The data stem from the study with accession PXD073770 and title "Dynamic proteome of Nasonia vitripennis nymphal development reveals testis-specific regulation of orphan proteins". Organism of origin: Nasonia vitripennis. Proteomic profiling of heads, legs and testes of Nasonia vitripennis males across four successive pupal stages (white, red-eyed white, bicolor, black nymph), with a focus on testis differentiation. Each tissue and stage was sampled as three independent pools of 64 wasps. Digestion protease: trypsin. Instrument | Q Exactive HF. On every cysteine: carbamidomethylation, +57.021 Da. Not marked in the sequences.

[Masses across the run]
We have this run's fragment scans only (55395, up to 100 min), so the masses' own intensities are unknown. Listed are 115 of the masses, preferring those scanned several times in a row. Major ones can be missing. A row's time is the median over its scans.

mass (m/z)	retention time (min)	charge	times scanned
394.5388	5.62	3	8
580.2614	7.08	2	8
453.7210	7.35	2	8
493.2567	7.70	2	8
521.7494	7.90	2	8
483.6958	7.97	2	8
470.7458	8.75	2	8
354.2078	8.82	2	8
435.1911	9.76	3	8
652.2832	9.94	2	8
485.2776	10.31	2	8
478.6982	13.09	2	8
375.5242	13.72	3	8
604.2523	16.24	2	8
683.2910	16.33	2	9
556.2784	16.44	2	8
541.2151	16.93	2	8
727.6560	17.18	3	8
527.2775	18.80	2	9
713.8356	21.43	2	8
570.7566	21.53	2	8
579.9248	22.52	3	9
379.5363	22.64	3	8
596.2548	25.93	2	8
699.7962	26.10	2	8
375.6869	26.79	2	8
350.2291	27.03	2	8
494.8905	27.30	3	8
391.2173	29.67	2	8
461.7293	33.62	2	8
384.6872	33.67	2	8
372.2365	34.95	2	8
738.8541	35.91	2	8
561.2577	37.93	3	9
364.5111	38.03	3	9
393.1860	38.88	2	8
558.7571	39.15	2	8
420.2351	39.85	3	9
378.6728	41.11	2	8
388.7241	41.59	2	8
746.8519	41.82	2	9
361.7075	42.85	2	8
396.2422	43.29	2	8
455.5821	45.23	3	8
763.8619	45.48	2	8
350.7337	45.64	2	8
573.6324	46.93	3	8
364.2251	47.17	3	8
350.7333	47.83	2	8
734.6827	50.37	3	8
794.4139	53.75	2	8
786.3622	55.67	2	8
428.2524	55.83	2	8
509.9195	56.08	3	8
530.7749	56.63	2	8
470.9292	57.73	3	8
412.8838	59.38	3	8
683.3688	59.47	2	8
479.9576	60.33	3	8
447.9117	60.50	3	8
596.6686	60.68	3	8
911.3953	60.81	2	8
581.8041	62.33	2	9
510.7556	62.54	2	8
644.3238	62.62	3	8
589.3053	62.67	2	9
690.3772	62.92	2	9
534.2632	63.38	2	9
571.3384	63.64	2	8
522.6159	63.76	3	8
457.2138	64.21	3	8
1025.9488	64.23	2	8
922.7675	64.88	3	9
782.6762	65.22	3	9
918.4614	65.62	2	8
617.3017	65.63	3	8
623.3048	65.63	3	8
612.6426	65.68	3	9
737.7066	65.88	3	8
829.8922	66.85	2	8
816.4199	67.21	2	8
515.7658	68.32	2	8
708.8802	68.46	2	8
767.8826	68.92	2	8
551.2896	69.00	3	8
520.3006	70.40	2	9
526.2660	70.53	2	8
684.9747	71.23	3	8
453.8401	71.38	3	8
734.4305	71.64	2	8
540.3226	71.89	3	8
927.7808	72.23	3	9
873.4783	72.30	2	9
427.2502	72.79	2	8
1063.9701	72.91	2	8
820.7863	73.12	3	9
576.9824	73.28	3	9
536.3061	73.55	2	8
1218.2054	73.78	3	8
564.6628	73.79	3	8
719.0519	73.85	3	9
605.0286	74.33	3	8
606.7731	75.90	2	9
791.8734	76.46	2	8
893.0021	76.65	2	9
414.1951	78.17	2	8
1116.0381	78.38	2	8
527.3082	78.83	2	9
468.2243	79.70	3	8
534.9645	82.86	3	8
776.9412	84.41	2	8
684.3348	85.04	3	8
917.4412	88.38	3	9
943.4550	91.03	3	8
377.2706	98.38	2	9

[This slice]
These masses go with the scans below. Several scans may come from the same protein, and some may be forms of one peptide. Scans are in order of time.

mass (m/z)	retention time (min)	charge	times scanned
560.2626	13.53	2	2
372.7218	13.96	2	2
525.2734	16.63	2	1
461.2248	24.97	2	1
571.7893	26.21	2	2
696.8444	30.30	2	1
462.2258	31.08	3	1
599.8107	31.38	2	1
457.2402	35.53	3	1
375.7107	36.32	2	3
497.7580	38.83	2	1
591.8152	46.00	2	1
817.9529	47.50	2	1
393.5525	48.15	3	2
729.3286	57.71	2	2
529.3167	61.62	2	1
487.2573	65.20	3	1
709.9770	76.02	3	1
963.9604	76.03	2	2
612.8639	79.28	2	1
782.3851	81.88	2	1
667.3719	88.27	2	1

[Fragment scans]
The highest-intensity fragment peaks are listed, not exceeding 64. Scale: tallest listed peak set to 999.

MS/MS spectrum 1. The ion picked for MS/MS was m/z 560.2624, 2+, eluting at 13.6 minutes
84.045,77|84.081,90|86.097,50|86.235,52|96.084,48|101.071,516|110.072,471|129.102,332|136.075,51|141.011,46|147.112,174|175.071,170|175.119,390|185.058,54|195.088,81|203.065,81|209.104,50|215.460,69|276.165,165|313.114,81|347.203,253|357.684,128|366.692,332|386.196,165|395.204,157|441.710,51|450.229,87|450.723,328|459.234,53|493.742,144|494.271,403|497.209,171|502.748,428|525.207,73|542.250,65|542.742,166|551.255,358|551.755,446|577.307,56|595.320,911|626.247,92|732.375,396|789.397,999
Best match: DSQGHTFATR [0.99]
From: 40S ribosomal protein S4 (100115802, A0A7M7G1B5)
Matched peaks: 175.119 [y1 +R] | 276.165 [y2 +T] | 347.203 [y3 +A] | 494.271 [y4 +F] | 595.320 [y5 +T] | 732.375 [y6 +H] | 366.692 [y6^2] | 789.397 [y7 +G] | 395.204 [y7^2] | 459.234 [y8^2 +Q] | 502.748 [y9^2 +S] | 203.065 [b2 +DS] | 525.207 [b5 +QGH] | 626.247 [b6 +T] | 577.307 [y5-H2O] | 357.684 [y6-H2O^2] | 386.196 [y7-H2O^2] | 450.229 [y8-H2O^2] | 450.723 [y8-NH3^2] | 493.742 [y9-H2O^2] | 185.058 [b2-H2O] | 313.114 [b3-H2O] | 175.071 [a2] | 497.209 [a5] | 551.255 [precursor-H2O^2] | 551.755 [precursor-NH3^2] | 195.088 [int(GH)] | 84.045 [immonium Q-NH3] | 101.071 [immonium Q] | 110.072 [immonium H]

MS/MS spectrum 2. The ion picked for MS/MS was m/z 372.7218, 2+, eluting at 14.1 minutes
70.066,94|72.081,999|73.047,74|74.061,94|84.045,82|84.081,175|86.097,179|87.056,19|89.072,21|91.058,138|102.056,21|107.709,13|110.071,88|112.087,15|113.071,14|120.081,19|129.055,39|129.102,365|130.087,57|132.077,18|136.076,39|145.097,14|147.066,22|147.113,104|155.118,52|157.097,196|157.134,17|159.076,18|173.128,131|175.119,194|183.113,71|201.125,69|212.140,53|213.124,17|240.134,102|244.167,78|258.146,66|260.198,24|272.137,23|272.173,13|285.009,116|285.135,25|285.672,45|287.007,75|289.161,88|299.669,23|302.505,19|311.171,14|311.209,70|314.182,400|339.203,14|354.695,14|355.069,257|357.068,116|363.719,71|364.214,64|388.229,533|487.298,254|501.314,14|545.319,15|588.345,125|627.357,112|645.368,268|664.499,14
Best match: VGTVVNR [0.99]
From: 40S ribosomal protein S4 (100115802, A0A7M7G1B5)
Matched peaks: 175.119 [y1 +R] | 289.161 [y2 +N] | 388.229 [y3 +V] | 487.298 [y4 +V] | 588.345 [y5 +T] | 645.368 [y6 +G] | 157.097 [b2 +VG] | 258.146 [b3 +T] | 272.137 [y2-NH3] | 285.672 [y5-H2O^2] | 627.357 [y6-H2O] | 314.182 [y6-H2O^2] | 240.134 [b3-H2O] | 339.203 [b4-H2O] | 129.102 [a2] | 363.719 [precursor-H2O^2] | 159.076 [int(GT)] | 173.128 [int(TV-CO)] | 183.113 [int(TV-H2O)] | 201.125 [int(TV)] | 72.081 [immonium V] | 74.061 [immonium T] | 87.056 [immonium N] | 112.087 [immonium R-NH3]

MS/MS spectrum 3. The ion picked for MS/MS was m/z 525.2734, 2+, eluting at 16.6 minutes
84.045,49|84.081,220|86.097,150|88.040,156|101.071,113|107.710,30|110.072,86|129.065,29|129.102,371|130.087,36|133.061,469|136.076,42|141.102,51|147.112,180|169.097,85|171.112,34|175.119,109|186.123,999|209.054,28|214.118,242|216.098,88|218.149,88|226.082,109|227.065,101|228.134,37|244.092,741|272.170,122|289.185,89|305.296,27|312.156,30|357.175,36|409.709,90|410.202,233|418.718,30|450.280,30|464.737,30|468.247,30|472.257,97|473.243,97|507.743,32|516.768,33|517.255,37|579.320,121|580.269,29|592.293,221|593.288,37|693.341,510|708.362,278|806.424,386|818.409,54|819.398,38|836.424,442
Best match: NVQEEFRK [0.99]
From: Uncharacterized protein (A0A7M7GGG4)
Matched peaks: 147.112 [y1 +K] | 450.280 [y3 +FR] | 579.320 [y4 +E] | 708.362 [y5 +E] | 836.424 [y6 +Q] | 418.718 [y6^2] | 468.247 [y7^2 +V] | 214.118 [b2 +NV] | 129.102 [y1-H2O] | 130.087 [y1-NH3] | 818.409 [y6-H2O] | 819.398 [y6-NH3] | 409.709 [y6-H2O^2] | 410.202 [y6-NH3^2] | 186.123 [a2] | 84.045 [immonium E-H2O] | 84.081 [immonium K-NH3] | 101.071 [immonium Q]
Likely also present: DQLTSSEAAK (2+), giving 218.149 [y2] | 244.092 [b2] | 289.185 [y3] | 357.175 [b3] | 592.293 [y6] | 693.341 [y7] | 806.424 [y8]

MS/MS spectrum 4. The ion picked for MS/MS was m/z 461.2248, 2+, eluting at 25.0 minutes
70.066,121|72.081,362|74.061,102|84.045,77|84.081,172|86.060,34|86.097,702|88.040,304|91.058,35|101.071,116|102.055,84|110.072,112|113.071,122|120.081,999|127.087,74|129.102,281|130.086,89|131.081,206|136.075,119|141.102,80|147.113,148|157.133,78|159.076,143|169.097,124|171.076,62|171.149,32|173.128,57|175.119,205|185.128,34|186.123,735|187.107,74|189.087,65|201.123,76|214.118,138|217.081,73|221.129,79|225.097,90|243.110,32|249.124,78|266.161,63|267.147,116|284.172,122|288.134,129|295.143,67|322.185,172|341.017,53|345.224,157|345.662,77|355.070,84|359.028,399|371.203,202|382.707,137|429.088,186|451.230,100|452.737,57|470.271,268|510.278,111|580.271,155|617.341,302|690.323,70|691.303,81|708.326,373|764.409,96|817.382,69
Against scan 3, the neutral mass is about 128.10 Da lighter. Recurring here: scan 3's b2. Moved by the same mass: scan 3's y3 to 322.185 (y2 here), y4 to 451.230 (y3 here), y5 to 580.271 (y4 here), y6 to 708.326 (y5 here).
Best match: NVQEEFR [0.99]
From: Uncharacterized protein (A0A7M7GGG4)
Matched peaks: 175.119 [y1 +R] | 322.185 [y2 +F] | 451.230 [y3 +E] | 580.271 [y4 +E] | 708.326 [y5 +Q] | 214.118 [b2 +NV] | 690.323 [y5-H2O] | 691.303 [y5-NH3] | 345.662 [y5-H2O^2] | 186.123 [a2] | 72.081 [immonium V] | 84.045 [immonium E-H2O] | 101.071 [immonium Q] | 102.055 [immonium E] | 120.081 [immonium F]
Likely also present: GTFFVSHK (2+), giving 147.113 [y1] | 159.076 [b2] | 284.172 [y2] | 371.203 [y3] | 470.271 [y4] | 617.341 [y5] | 764.409 [y6]

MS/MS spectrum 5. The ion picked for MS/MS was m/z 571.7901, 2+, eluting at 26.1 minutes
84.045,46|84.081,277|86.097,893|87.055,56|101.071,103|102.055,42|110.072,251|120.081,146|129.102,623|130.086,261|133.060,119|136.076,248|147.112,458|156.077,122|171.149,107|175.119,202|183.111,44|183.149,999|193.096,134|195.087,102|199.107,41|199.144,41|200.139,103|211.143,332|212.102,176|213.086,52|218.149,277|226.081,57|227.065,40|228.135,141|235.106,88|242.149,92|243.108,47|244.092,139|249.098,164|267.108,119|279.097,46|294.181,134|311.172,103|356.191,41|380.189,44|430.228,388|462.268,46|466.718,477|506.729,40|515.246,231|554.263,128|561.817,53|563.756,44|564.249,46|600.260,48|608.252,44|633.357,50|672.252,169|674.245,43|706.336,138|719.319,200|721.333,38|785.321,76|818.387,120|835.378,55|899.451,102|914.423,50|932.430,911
Best match: IPNVSSDPDAK [0.99]
From: Uncharacterized protein (100120037, A0A7M7G8K7)
Matched peaks: 147.112 [y1 +K] | 218.149 [y2 +A] | 430.228 [y4 +PD] | 719.319 [y7 +SSD] | 818.387 [y8 +V] | 932.430 [y9 +N] | 466.718 [y9^2] | 515.246 [y10^2 +P] | 211.143 [b2 +IP] | 129.102 [y1-H2O] | 130.086 [y1-NH3] | 200.139 [y2-H2O] | 914.423 [y9-H2O] | 506.729 [y10-NH3^2] | 183.149 [a2] | 212.102 [int(PN)] | 213.086 [int(DP)] | 311.172 [int(PNV)] | 600.260 [int(PNVSSD)] | 84.081 [immonium K-NH3] | 86.097 [immonium L/I] | 87.055 [immonium N]

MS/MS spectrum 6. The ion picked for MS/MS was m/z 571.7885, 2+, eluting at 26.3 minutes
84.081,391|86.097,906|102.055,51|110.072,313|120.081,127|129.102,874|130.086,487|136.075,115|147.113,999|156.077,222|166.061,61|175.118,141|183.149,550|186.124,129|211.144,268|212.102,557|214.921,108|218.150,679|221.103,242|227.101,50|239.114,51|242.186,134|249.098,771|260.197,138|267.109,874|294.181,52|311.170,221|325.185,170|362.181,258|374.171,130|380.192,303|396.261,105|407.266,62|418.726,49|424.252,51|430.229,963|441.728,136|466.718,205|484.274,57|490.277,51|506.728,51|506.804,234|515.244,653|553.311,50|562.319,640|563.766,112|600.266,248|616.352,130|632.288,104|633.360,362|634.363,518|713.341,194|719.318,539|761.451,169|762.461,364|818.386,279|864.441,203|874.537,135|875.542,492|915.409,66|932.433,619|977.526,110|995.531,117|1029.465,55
The same precursor as scan 5 and at about the same time. The peaks in common include that scan's y1, y2, y4, y7, y8, y9, y9^2 and y10^2.
Best match: IPNVSSDPDAK [0.99]
From: Uncharacterized protein (100120037, A0A7M7G8K7)
Matched peaks: 147.113 [y1 +K] | 218.150 [y2 +A] | 430.229 [y4 +PD] | 632.288 [y6 +SD] | 719.318 [y7 +S] | 818.386 [y8 +V] | 932.433 [y9 +N] | 466.718 [y9^2] | 515.244 [y10^2 +P] | 211.144 [b2 +IP] | 325.185 [b3 +N] | 424.252 [b4 +V] | 713.341 [b7 +SSD] | 129.102 [y1-H2O] | 130.086 [y1-NH3] | 915.409 [y9-NH3] | 506.728 [y10-NH3^2] | 183.149 [a2] | 396.261 [a4] | 212.102 [int(PN)] | 311.170 [int(PNV)] | 84.081 [immonium K-NH3] | 86.097 [immonium L/I]
Likely also present: EHLKPEFIK (2+), giving 260.197 [y2] | 267.109 [b2] | 380.192 [b3] | 407.266 [y3] | 633.360 [y5] | 761.451 [y6] | 874.537 [y7]

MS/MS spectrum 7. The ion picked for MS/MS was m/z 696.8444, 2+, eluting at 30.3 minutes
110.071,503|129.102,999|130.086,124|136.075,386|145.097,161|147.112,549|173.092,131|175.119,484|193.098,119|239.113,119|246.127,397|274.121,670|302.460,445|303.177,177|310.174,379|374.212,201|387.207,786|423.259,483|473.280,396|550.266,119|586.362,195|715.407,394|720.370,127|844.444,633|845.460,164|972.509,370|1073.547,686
Best match: TAM[Oxidation]TQEEIVAGAR [0.99]
From: Kinesin light chain (A0A7M7QF64)
Matched peaks: 175.119 [y1 +R] | 303.177 [y3 +GA] | 374.212 [y4 +A] | 473.280 [y5 +V] | 586.362 [y6 +I] | 715.407 [y7 +E] | 844.444 [y8 +E] | 972.509 [y9 +Q] | 1073.547 [y10 +T] | 173.092 [b2 +TA] | 145.097 [a2]

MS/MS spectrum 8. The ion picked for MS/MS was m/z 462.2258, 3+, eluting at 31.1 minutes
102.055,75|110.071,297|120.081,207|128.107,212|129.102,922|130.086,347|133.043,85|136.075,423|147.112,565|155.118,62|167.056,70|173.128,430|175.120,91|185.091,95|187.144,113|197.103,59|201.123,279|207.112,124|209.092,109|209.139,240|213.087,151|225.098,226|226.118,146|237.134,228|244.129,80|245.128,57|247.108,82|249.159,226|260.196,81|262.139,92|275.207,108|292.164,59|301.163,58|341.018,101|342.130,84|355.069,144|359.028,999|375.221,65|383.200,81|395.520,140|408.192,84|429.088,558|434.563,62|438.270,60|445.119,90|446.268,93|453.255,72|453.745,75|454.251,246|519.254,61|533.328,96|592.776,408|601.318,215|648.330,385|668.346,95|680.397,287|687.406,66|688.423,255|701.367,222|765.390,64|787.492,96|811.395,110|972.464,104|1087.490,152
Best match: VTPDEEEFYKK [0.99]
From: Uncharacterized protein (100120037, A0A7M7G8K7)
Matched peaks: 147.112 [y1 +K] | 275.207 [y2 +K] | 438.270 [y3 +Y] | 972.464 [y7] | 1087.490 [y8 +D] | 592.776 [y9^2 +P] | 395.520 [y9^3] | 201.123 [b2 +VT] | 129.102 [y1-H2O] | 130.086 [y1-NH3] | 173.128 [a2] | 342.130 [int(PDE)] | 102.055 [immonium E] | 120.081 [immonium F] | 136.075 [immonium Y]

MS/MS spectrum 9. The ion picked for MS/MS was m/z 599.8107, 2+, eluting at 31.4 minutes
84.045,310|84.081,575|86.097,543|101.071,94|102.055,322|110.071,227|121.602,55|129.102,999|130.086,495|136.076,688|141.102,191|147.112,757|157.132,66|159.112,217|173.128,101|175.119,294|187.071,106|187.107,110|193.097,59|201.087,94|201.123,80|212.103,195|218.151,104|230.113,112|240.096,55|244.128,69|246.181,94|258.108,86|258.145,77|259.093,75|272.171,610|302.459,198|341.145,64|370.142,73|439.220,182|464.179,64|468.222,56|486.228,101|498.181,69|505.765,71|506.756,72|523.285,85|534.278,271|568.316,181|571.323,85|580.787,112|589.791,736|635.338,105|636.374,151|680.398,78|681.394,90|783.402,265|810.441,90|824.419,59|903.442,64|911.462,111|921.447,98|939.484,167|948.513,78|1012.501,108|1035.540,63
Best match: VSTQM[Oxidation]INYVK [0.99]
From: Uncharacterized protein (100120037, A0A7M7G8K7)
Matched peaks: 147.112 [y1 +K] | 246.181 [y2 +V] | 523.285 [y4 +NY] | 636.374 [y5 +I] | 783.402 [y6 +M[Oxidation]] | 911.462 [y7 +Q] | 1012.501 [y8 +T] | 506.756 [y8^2] | 187.107 [b2 +VS] | 129.102 [y1-H2O] | 130.086 [y1-NH3] | 948.513 [y8-CH4SO] | 1035.540 [y9-CH4SO] | 159.112 [a2] | 464.179 [int(STQM[Oxidation])] | 84.045 [immonium Q-NH3] | 84.081 [immonium K-NH3] | 86.097 [immonium L/I] | 101.071 [immonium Q] | 136.076 [immonium Y]

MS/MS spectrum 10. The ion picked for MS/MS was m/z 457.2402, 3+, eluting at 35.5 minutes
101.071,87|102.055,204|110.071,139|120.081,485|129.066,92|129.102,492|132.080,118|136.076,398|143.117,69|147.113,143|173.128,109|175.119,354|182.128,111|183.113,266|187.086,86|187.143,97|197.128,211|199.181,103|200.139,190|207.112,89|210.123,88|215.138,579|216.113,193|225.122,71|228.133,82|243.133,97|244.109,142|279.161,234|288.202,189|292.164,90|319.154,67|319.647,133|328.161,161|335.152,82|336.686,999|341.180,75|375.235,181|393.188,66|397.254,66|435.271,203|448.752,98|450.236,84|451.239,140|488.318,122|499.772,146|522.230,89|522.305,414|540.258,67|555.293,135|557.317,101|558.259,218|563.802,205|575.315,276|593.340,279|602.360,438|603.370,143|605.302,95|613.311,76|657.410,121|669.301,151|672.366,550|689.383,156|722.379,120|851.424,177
Best match: QVYKEEASFIR [0.99]
From: Uncharacterized protein (100120037, A0A7M7G8K7)
Matched peaks: 175.119 [y1 +R] | 288.202 [y2 +I] | 435.271 [y3 +F] | 522.305 [y4 +S] | 593.340 [y5 +A] | 722.379 [y6 +E] | 851.424 [y7 +E] | 228.133 [b2 +QV] | 210.123 [b2-H2O] | 101.071 [a1] | 200.139 [a2] | 451.239 [precursor-H2O^3] | 102.055 [immonium E] | 120.081 [immonium F] | 136.076 [immonium Y]

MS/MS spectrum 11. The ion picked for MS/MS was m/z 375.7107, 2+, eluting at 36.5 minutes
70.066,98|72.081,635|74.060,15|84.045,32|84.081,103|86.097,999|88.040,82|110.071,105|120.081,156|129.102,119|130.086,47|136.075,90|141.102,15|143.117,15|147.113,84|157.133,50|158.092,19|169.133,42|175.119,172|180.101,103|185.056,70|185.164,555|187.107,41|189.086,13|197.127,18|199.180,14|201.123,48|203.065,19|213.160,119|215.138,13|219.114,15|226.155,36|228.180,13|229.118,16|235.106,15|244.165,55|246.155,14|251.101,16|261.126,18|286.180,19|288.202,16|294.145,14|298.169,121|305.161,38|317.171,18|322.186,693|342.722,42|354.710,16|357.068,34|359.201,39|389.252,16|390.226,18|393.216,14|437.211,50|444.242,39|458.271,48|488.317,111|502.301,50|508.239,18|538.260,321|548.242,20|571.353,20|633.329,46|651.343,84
Best match: no reliable match

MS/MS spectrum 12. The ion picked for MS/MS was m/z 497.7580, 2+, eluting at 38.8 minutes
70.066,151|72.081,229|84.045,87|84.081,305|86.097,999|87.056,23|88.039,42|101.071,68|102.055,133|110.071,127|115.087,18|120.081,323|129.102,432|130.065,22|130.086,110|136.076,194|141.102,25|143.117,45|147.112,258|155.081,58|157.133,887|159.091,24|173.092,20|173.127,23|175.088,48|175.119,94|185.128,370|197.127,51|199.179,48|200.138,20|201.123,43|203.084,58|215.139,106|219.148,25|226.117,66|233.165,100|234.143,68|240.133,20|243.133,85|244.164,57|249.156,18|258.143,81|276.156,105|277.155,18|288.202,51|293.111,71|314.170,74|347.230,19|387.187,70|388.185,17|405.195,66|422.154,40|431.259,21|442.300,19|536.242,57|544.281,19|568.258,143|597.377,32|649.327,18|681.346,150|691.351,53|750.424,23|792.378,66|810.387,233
Best match: ALEIYEEK [0.99]
From: Kinesin light chain (A0A7M7QF64)
Matched peaks: 147.112 [y1 +K] | 276.156 [y2 +E] | 405.195 [y3 +E] | 568.258 [y4 +Y] | 681.346 [y5 +I] | 810.387 [y6 +E] | 185.128 [b2 +AL] | 314.170 [b3 +E] | 129.102 [y1-H2O] | 130.086 [y1-NH3] | 258.143 [y2-H2O] | 387.187 [y3-H2O] | 792.378 [y6-H2O] | 157.133 [a2] | 215.139 [int(LE-CO)] | 243.133 [int(LE)] | 277.155 [int(IY)] | 293.111 [int(YE)] | 422.154 [int(YEE)] | 84.045 [immonium E-H2O] | 84.081 [immonium K-NH3] | 86.097 [immonium L/I] | 102.055 [immonium E] | 136.076 [immonium Y]

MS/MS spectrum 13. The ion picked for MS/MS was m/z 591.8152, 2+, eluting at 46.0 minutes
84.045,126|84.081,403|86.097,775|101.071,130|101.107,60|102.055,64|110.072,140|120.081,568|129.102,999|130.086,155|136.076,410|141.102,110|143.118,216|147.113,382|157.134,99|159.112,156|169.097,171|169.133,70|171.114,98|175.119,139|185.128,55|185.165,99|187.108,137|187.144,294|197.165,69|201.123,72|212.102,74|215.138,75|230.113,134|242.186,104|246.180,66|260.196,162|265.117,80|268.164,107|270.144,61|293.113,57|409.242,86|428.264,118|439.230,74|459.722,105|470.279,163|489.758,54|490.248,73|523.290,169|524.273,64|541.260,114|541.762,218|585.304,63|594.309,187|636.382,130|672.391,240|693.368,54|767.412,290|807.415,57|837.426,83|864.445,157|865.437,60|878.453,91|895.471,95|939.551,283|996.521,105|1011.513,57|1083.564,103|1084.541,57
Against scan 9, the neutral mass is about 15.99 Da lighter. Recurring here: that scan's b2, y1, y2, y4 and y5. Moved by the same mass: that scan's y6 to 767.412, y7 to 895.471, y8 to 996.521.
Best match: VSTQMINYVK [0.99]
From: Uncharacterized protein (100120037, A0A7M7G8K7)
Matched peaks: 147.113 [y1 +K] | 246.180 [y2 +V] | 409.242 [y3 +Y] | 523.290 [y4 +N] | 636.382 [y5 +I] | 767.412 [y6 +M] | 895.471 [y7 +Q] | 996.521 [y8 +T] | 1083.564 [y9 +S] | 187.108 [b2 +VS] | 129.102 [y1-H2O] | 130.086 [y1-NH3] | 878.453 [y7-NH3] | 489.758 [y8-H2O^2] | 490.248 [y8-NH3^2] | 169.097 [b2-H2O] | 270.144 [b3-H2O] | 159.112 [a2] | 84.045 [immonium Q-NH3] | 84.081 [immonium K-NH3] | 86.097 [immonium L/I] | 101.071 [immonium Q] | 101.107 [immonium K] | 136.076 [immonium Y]

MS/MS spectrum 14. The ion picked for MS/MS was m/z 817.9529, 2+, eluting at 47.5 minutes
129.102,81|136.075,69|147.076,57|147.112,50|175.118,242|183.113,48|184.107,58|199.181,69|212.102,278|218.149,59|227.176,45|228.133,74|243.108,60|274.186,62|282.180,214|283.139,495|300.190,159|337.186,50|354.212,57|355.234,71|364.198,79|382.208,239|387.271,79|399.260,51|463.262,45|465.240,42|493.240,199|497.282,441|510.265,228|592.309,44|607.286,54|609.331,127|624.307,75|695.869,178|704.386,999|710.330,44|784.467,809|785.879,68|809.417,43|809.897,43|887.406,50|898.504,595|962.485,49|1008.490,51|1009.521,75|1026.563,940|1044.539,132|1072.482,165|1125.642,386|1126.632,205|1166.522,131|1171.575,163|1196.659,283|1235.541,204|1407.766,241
Best match: LNPNAVQNPNSVIVR [0.99]
From: RNA transcription, translation and transport factor protein (100120630, A0A7M7G5L8)
Matched peaks: 175.118 [y1 +R] | 274.186 [y2 +V] | 387.271 [y3 +I] | 784.467 [y7] | 898.504 [y8 +N] | 1026.563 [y9 +Q] | 1125.642 [y10 +V] | 1196.659 [y11 +A] | 1407.766 [y13 +PN] | 704.386 [y13^2] | 228.133 [b2 +LN] | 510.265 [b5 +PNA] | 609.331 [b6 +V] | 695.869 [y13-NH3^2] | 493.240 [b5-NH3] | 592.309 [b6-NH3] | 184.107 [int(NP-CO)] | 212.102 [int(NP)] | 243.108 [int(QN)] | 283.139 [int(PNA)] | 382.208 [int(PNAV)] | 624.307 [int(PNAVQN)]
Likely also present: VSLVYGQM[Oxidation]NEPPGAR (2+), giving 300.190 [b3] | 399.260 [b4] | 497.282 [y5] | 887.406 [y8] | 1072.482 [y10] | 1235.541 [y11]

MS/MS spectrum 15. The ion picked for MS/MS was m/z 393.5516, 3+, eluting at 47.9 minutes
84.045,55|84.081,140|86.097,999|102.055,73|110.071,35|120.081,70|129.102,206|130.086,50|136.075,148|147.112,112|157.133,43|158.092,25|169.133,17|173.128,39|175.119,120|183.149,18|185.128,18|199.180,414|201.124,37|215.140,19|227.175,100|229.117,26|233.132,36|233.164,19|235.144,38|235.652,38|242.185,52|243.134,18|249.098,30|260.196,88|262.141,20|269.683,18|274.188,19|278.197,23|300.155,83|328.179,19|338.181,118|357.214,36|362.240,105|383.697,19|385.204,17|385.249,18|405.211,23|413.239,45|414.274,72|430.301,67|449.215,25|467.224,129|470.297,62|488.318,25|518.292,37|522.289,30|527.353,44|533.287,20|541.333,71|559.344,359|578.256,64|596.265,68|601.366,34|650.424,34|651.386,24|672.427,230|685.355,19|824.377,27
Best match: IKIDIEEYR [0.99]
From: Uncharacterized protein (100120037, A0A7M7G8K7)
Matched peaks: 175.119 [y1 +R] | 338.181 [y2 +Y] | 467.224 [y3 +E] | 596.265 [y4 +E] | 824.377 [y6 +DI] | 242.185 [b2 +IK] | 470.297 [b4 +ID] | 235.652 [b4^2] | 158.092 [y1-NH3] | 449.215 [y3-H2O] | 578.256 [y4-H2O] | 169.133 [b3-H2O^2] | 357.214 [int(KID)] | 84.045 [immonium E-H2O] | 84.081 [immonium K-NH3] | 86.097 [immonium L/I] | 102.055 [immonium E] | 136.075 [immonium Y]

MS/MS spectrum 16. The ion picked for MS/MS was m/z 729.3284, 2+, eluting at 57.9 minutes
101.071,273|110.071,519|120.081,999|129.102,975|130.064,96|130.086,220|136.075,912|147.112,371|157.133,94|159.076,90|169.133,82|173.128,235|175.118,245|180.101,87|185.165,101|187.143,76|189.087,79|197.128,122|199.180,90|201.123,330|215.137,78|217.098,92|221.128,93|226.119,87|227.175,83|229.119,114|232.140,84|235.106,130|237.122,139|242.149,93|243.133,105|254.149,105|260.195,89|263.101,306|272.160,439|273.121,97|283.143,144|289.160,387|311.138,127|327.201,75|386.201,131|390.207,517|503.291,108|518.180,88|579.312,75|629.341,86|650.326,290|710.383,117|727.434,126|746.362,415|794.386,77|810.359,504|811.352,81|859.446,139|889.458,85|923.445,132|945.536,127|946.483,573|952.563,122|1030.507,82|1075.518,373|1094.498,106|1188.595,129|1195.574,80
Best match: FDTGNLCM[Oxidation]ITGGR [0.99]
From: 40S ribosomal protein S4 (100115802, A0A7M7G1B5)
Matched peaks: 175.118 [y1 +R] | 232.140 [y2 +G] | 289.160 [y3 +G] | 390.207 [y4 +T] | 503.291 [y5 +I] | 650.326 [y6 +M[Oxidation]] | 810.359 [y7 +C] | 923.445 [y8 +L] | 1094.498 [y10 +GN] | 263.101 [b2 +FD] | 746.362 [y7-CH4SO] | 859.446 [y8-CH4SO] | 1030.507 [y10-CH4SO] | 518.180 [b5-NH3] | 235.106 [a2] | 254.149 [int(ITG-H2O)] | 272.160 [int(ITG)] | 273.121 [int(TGN)] | 386.201 [int(TGNL)] | 120.081 [immonium F]

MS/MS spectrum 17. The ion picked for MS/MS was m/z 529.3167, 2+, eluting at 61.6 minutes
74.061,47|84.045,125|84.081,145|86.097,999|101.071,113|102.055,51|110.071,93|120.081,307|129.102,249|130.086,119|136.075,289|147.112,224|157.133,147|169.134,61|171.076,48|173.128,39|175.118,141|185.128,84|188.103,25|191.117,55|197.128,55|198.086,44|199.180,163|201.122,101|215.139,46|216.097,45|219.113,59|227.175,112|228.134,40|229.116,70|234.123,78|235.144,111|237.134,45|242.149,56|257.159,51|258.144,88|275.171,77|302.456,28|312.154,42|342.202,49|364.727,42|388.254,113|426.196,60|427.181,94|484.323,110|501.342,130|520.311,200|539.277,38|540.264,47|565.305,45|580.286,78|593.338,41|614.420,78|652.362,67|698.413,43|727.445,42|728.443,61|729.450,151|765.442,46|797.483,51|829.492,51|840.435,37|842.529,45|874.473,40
Best match: QSLDILLQK [0.99]
From: Ectonucleoside triphosphate diphosphohydrolase 5 (100678150, A0A7M7HDF3)
Matched peaks: 147.112 [y1 +K] | 275.171 [y2 +Q] | 388.254 [y3 +L] | 501.342 [y4 +L] | 614.420 [y5 +I] | 729.450 [y6 +D] | 842.529 [y7 +L] | 216.097 [b2 +QS] | 129.102 [y1-H2O] | 130.086 [y1-NH3] | 257.159 [y2-H2O] | 258.144 [y2-NH3] | 198.086 [b2-H2O] | 312.154 [b3-NH3] | 426.196 [b4-H2O] | 427.181 [b4-NH3] | 539.277 [b5-H2O] | 540.264 [b5-NH3] | 652.362 [b6-H2O] | 765.442 [b7-H2O] | 101.071 [a1] | 188.103 [a2] | 520.311 [precursor-H2O^2] | 173.128 [int(SL-CO)] | 199.180 [int(IL-CO)] | 201.122 [int(SL)] | 227.175 [int(IL)] | 229.116 [int(LD)] | 242.149 [int(LQ)] | 342.202 [int(LDI)] | 84.045 [immonium Q-NH3] | 84.081 [immonium K-NH3] | 86.097 [immonium L/I]

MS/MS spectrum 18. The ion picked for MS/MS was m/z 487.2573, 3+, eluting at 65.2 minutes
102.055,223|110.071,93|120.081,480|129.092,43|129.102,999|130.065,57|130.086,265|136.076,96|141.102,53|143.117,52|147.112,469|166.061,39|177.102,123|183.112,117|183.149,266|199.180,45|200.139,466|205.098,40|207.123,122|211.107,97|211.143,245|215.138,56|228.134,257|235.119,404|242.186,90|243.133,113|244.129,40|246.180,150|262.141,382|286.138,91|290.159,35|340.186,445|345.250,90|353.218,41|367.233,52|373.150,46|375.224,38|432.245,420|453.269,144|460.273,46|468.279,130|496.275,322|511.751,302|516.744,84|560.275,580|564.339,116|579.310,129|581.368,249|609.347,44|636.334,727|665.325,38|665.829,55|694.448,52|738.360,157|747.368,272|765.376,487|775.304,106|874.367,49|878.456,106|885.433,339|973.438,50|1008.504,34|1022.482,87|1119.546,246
Best match: INIPHFYDDVVK [0.99]
From: Uncharacterized protein (100120037, A0A7M7G8K7)
Matched peaks: 147.112 [y1 +K] | 246.180 [y2 +V] | 345.250 [y3 +V] | 460.273 [y4 +D] | 738.360 [y6 +YD] | 885.433 [y7 +F] | 1022.482 [y8 +H] | 511.751 [y8^2] | 1119.546 [y9 +P] | 560.275 [y9^2] | 228.134 [b2 +IN] | 129.102 [y1-H2O] | 130.086 [y1-NH3] | 665.325 [y11-NH3^2] | 211.107 [b2-NH3] | 200.139 [a2] | 775.304 [int(PHFYDD)] | 110.071 [immonium H] | 120.081 [immonium F] | 136.076 [immonium Y] | 665.829 [y11-NH3^2 M+1]
Likely also present: IKPLEIEGFGIDK (3+), giving 242.186 [b2] | 262.141 [y2] | 375.224 [y3] | 432.245 [y4] | 579.310 [y5] | 581.368 [b5] | 636.334 [y6] | 694.448 [b6] | 765.376 [y7] | 878.456 [y8]

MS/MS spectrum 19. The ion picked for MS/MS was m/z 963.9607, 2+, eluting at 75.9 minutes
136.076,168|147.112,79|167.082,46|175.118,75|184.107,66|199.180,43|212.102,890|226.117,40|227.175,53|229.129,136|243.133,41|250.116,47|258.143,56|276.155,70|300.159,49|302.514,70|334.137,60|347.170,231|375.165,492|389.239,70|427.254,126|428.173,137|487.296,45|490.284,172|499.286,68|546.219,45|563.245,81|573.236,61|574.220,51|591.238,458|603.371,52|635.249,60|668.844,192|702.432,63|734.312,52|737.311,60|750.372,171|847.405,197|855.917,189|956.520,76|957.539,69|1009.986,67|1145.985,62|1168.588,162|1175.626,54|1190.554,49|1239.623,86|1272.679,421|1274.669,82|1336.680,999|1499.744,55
Best match: TDPNYPAGFM[Oxidation]DVITIEK [0.99]
From: 40S ribosomal protein S4 (100115802, A0A7M7G1B5)
Matched peaks: 147.112 [y1 +K] | 276.155 [y2 +E] | 389.239 [y3 +I] | 490.284 [y4 +T] | 603.371 [y5 +I] | 702.432 [y6 +V] | 1168.588 [y10] | 1239.623 [y11 +A] | 1336.680 [y12 +P] | 668.844 [y12^2] | 1499.744 [y13 +Y] | 750.372 [y13^2] | 855.917 [y15^2 +PN] | 428.173 [b4] | 591.238 [b5 +Y] | 258.143 [y2-H2O] | 1175.626 [y11-CH4SO] | 1272.679 [y12-CH4SO] | 847.405 [y15-NH3^2] | 573.236 [b5-H2O] | 574.220 [b5-NH3] | 563.245 [a5] | 184.107 [int(PN-CO)] | 212.102 [int(PN)] | 226.117 [int(PAG)] | 243.133 [int(IE)] | 375.165 [int(PNY)] | 635.249 [int(PAGFM[Oxidation]D)] | 136.076 [immonium Y]

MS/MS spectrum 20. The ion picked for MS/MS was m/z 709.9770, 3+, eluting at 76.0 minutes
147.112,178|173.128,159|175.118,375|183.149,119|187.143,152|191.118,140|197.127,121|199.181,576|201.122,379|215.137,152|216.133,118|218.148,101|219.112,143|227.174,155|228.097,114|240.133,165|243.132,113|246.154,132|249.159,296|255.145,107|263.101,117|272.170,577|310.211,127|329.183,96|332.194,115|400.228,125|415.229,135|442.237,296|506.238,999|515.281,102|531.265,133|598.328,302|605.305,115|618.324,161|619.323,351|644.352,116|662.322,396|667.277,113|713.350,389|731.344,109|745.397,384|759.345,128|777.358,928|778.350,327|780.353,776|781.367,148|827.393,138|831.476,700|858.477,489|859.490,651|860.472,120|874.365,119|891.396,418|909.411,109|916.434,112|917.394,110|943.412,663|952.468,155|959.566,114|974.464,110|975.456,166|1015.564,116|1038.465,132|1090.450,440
Best match: unidentified

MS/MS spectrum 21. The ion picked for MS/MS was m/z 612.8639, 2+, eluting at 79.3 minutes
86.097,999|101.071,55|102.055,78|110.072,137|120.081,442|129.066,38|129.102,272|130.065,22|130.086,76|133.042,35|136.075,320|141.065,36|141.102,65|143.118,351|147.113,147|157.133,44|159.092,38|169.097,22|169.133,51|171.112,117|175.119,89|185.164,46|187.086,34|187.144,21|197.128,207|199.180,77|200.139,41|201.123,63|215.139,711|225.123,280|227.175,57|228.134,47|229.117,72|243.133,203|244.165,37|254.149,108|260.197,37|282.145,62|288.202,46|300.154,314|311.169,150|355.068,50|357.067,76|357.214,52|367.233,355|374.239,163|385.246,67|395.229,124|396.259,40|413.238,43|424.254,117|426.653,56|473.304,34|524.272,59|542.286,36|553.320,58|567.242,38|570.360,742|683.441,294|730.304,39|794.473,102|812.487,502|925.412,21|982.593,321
Best match: ELGIELPVNIK [0.99]
From: Uncharacterized protein (100120037, A0A7M7G8K7)
Matched peaks: 147.113 [y1 +K] | 260.197 [y2 +I] | 374.239 [y3 +N] | 473.304 [y4 +V] | 570.360 [y5 +P] | 683.441 [y6 +L] | 812.487 [y7 +E] | 982.593 [y9 +GI] | 243.133 [b2 +EL] | 300.154 [b3 +G] | 413.238 [b4 +I] | 542.286 [b5 +E] | 129.102 [y1-H2O] | 130.086 [y1-NH3] | 357.214 [y3-NH3] | 794.473 [y7-H2O] | 225.123 [b2-H2O] | 282.145 [b3-H2O] | 395.229 [b4-H2O] | 524.272 [b5-H2O] | 102.055 [a1] | 215.139 [a2] | 385.246 [a4] | 143.118 [int(LG-CO)] | 169.133 [int(PV-CO)] | 171.112 [int(LG)] | 197.128 [int(PV)] | 200.139 [int(NI-CO)] | 228.134 [int(NI)] | 311.169 [int(PVN)] | 424.254 [int(LPVN)] | 86.097 [immonium L/I]

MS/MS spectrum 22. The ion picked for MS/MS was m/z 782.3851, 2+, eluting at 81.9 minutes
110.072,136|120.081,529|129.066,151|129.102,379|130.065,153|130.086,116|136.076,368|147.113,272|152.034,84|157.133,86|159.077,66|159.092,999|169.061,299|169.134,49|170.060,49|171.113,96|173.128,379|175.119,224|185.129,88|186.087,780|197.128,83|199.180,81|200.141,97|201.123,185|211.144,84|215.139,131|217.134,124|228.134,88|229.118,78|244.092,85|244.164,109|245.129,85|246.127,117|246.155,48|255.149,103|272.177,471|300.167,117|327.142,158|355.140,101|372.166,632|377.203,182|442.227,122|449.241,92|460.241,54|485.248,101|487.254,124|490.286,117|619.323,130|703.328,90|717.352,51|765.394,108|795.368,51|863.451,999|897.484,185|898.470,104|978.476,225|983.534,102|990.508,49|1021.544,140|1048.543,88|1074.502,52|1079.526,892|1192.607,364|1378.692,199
Best match: GQWITDPFELTEK [0.99]
From: Uncharacterized protein (100120037, A0A7M7G8K7)
Matched peaks: 147.113 [y1 +K] | 377.203 [y3 +TE] | 490.286 [y4 +L] | 619.323 [y5 +E] | 863.451 [y7 +PF] | 978.476 [y8 +D] | 1079.526 [y9 +T] | 1192.607 [y10 +I] | 1378.692 [y11 +W] | 186.087 [b2 +GQ] | 372.166 [b3 +W] | 485.248 [b4 +I] | 129.102 [y1-H2O] | 130.086 [y1-NH3] | 169.061 [b2-NH3] | 355.140 [b3-NH3] | 197.128 [int(IT-H2O)] | 215.139 [int(IT)] | 217.134 [int(PF-CO)] | 245.129 [int(PF)] | 487.254 [int(PFEL)] | 120.081 [immonium F] | 159.092 [immonium W]

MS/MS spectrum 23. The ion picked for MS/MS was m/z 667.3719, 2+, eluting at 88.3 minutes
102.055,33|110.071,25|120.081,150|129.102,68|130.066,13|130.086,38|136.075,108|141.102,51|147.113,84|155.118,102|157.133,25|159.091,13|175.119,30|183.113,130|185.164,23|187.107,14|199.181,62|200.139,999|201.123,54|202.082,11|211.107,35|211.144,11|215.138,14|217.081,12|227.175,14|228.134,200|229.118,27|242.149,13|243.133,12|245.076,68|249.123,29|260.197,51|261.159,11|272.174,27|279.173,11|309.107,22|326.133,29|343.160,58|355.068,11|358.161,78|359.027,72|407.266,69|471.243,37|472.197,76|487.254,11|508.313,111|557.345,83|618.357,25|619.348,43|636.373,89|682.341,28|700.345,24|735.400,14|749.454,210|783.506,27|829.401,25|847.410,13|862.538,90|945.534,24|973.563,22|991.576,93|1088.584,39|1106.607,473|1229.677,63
Best match: NIDEILQTFLK [0.99]
From: Uncharacterized protein (A0A7M7GGG4)
Matched peaks: 147.113 [y1 +K] | 260.197 [y2 +L] | 407.266 [y3 +F] | 508.313 [y4 +T] | 636.373 [y5 +Q] | 749.454 [y6 +L] | 862.538 [y7 +I] | 991.576 [y8 +E] | 1106.607 [y9 +D] | 228.134 [b2 +NI] | 343.160 [b3 +D] | 129.102 [y1-H2O] | 130.086 [y1-NH3] | 618.357 [y5-H2O] | 619.348 [y5-NH3] | 973.563 [y8-H2O] | 211.107 [b2-NH3] | 326.133 [b3-NH3] | 200.139 [a2] | 199.181 [int(IL-CO)] | 201.123 [int(ID-CO)] | 215.138 [int(EI-CO)] | 217.081 [int(DE-CO)] | 227.175 [int(IL)] | 229.118 [int(ID)] | 242.149 [int(LQ)] | 243.133 [int(EI)] | 245.076 [int(DE)] | 249.123 [int(TF)] | 261.159 [int(FL)] | 358.161 [int(IDE)] | 471.243 [int(IDEI)] | 102.055 [immonium E] | 120.081 [immonium F]

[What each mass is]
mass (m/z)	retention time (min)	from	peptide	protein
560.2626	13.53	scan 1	DSQGHTFATR	40S ribosomal protein S4 (A0A7M7G1B5)
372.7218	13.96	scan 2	VGTVVNR	40S ribosomal protein S4 (A0A7M7G1B5)
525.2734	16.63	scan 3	NVQEEFRK	Uncharacterized protein (A0A7M7GGG4)
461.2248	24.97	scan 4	NVQEEFR	Uncharacterized protein (A0A7M7GGG4)
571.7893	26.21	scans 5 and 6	IPNVSSDPDAK	Uncharacterized protein (A0A7M7G8K7)
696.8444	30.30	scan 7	TAM[Oxidation]TQEEIVAGAR	Kinesin light chain (A0A7M7QF64)
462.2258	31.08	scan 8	VTPDEEEFYKK	Uncharacterized protein (A0A7M7G8K7)
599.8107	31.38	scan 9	VSTQM[Oxidation]INYVK	Uncharacterized protein (A0A7M7G8K7)
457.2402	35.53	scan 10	QVYKEEASFIR	Uncharacterized protein (A0A7M7G8K7)
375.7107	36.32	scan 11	no label	-
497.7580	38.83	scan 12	ALEIYEEK	Kinesin light chain (A0A7M7QF64)
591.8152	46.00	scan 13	VSTQMINYVK	Uncharacterized protein (A0A7M7G8K7)
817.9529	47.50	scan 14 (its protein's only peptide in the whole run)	LNPNAVQNPNSVIVR	RNA transcription, translation and transport factor protein (A0A7M7G5L8) (rests on one peptide)
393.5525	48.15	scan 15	IKIDIEEYR	Uncharacterized protein (A0A7M7G8K7)
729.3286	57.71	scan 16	FDTGNLCM[Oxidation]ITGGR	40S ribosomal protein S4 (A0A7M7G1B5)
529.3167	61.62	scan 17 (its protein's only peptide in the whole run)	QSLDILLQK	Ectonucleoside triphosphate diphosphohydrolase 5 (A0A7M7HDF3) (rests on one peptide)
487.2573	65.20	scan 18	INIPHFYDDVVK	Uncharacterized protein (A0A7M7G8K7)
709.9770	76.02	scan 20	no label	-
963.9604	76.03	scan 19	TDPNYPAGFM[Oxidation]DVITIEK	40S ribosomal protein S4 (A0A7M7G1B5)
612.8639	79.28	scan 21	ELGIELPVNIK	Uncharacterized protein (A0A7M7G8K7)
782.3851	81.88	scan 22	GQWITDPFELTEK	Uncharacterized protein (A0A7M7G8K7)
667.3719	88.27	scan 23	NIDEILQTFLK	Uncharacterized protein (A0A7M7GGG4)

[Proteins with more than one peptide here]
- Scans 1, 2, 16 and 19: 4 peptides of 40S ribosomal protein S4 (100115802, A0A7M7G1B5). These scans cover residues 78-94, 175-187, 192-198 and 212-221 of its 262 residues.
- Scans 3, 4 and 23: 3 peptides of Uncharacterized protein (A0A7M7GGG4). These scans cover residues 40-50 and 142-149 of its 181 residues.
- Scans 5, 6, 8, 9, 10, 13, 15, 18, 21 and 22: 8 peptides of Uncharacterized protein (100120037, A0A7M7G8K7). These scans cover residues 31-41, 107-119, 147-157, 255-286, 351-360 and 401-411 of its 494 residues.
- Scans 7 and 12: 2 peptides of Kinesin light chain (A0A7M7QF64). These scans cover residues 12-24 and 355-362 of its 538 residues.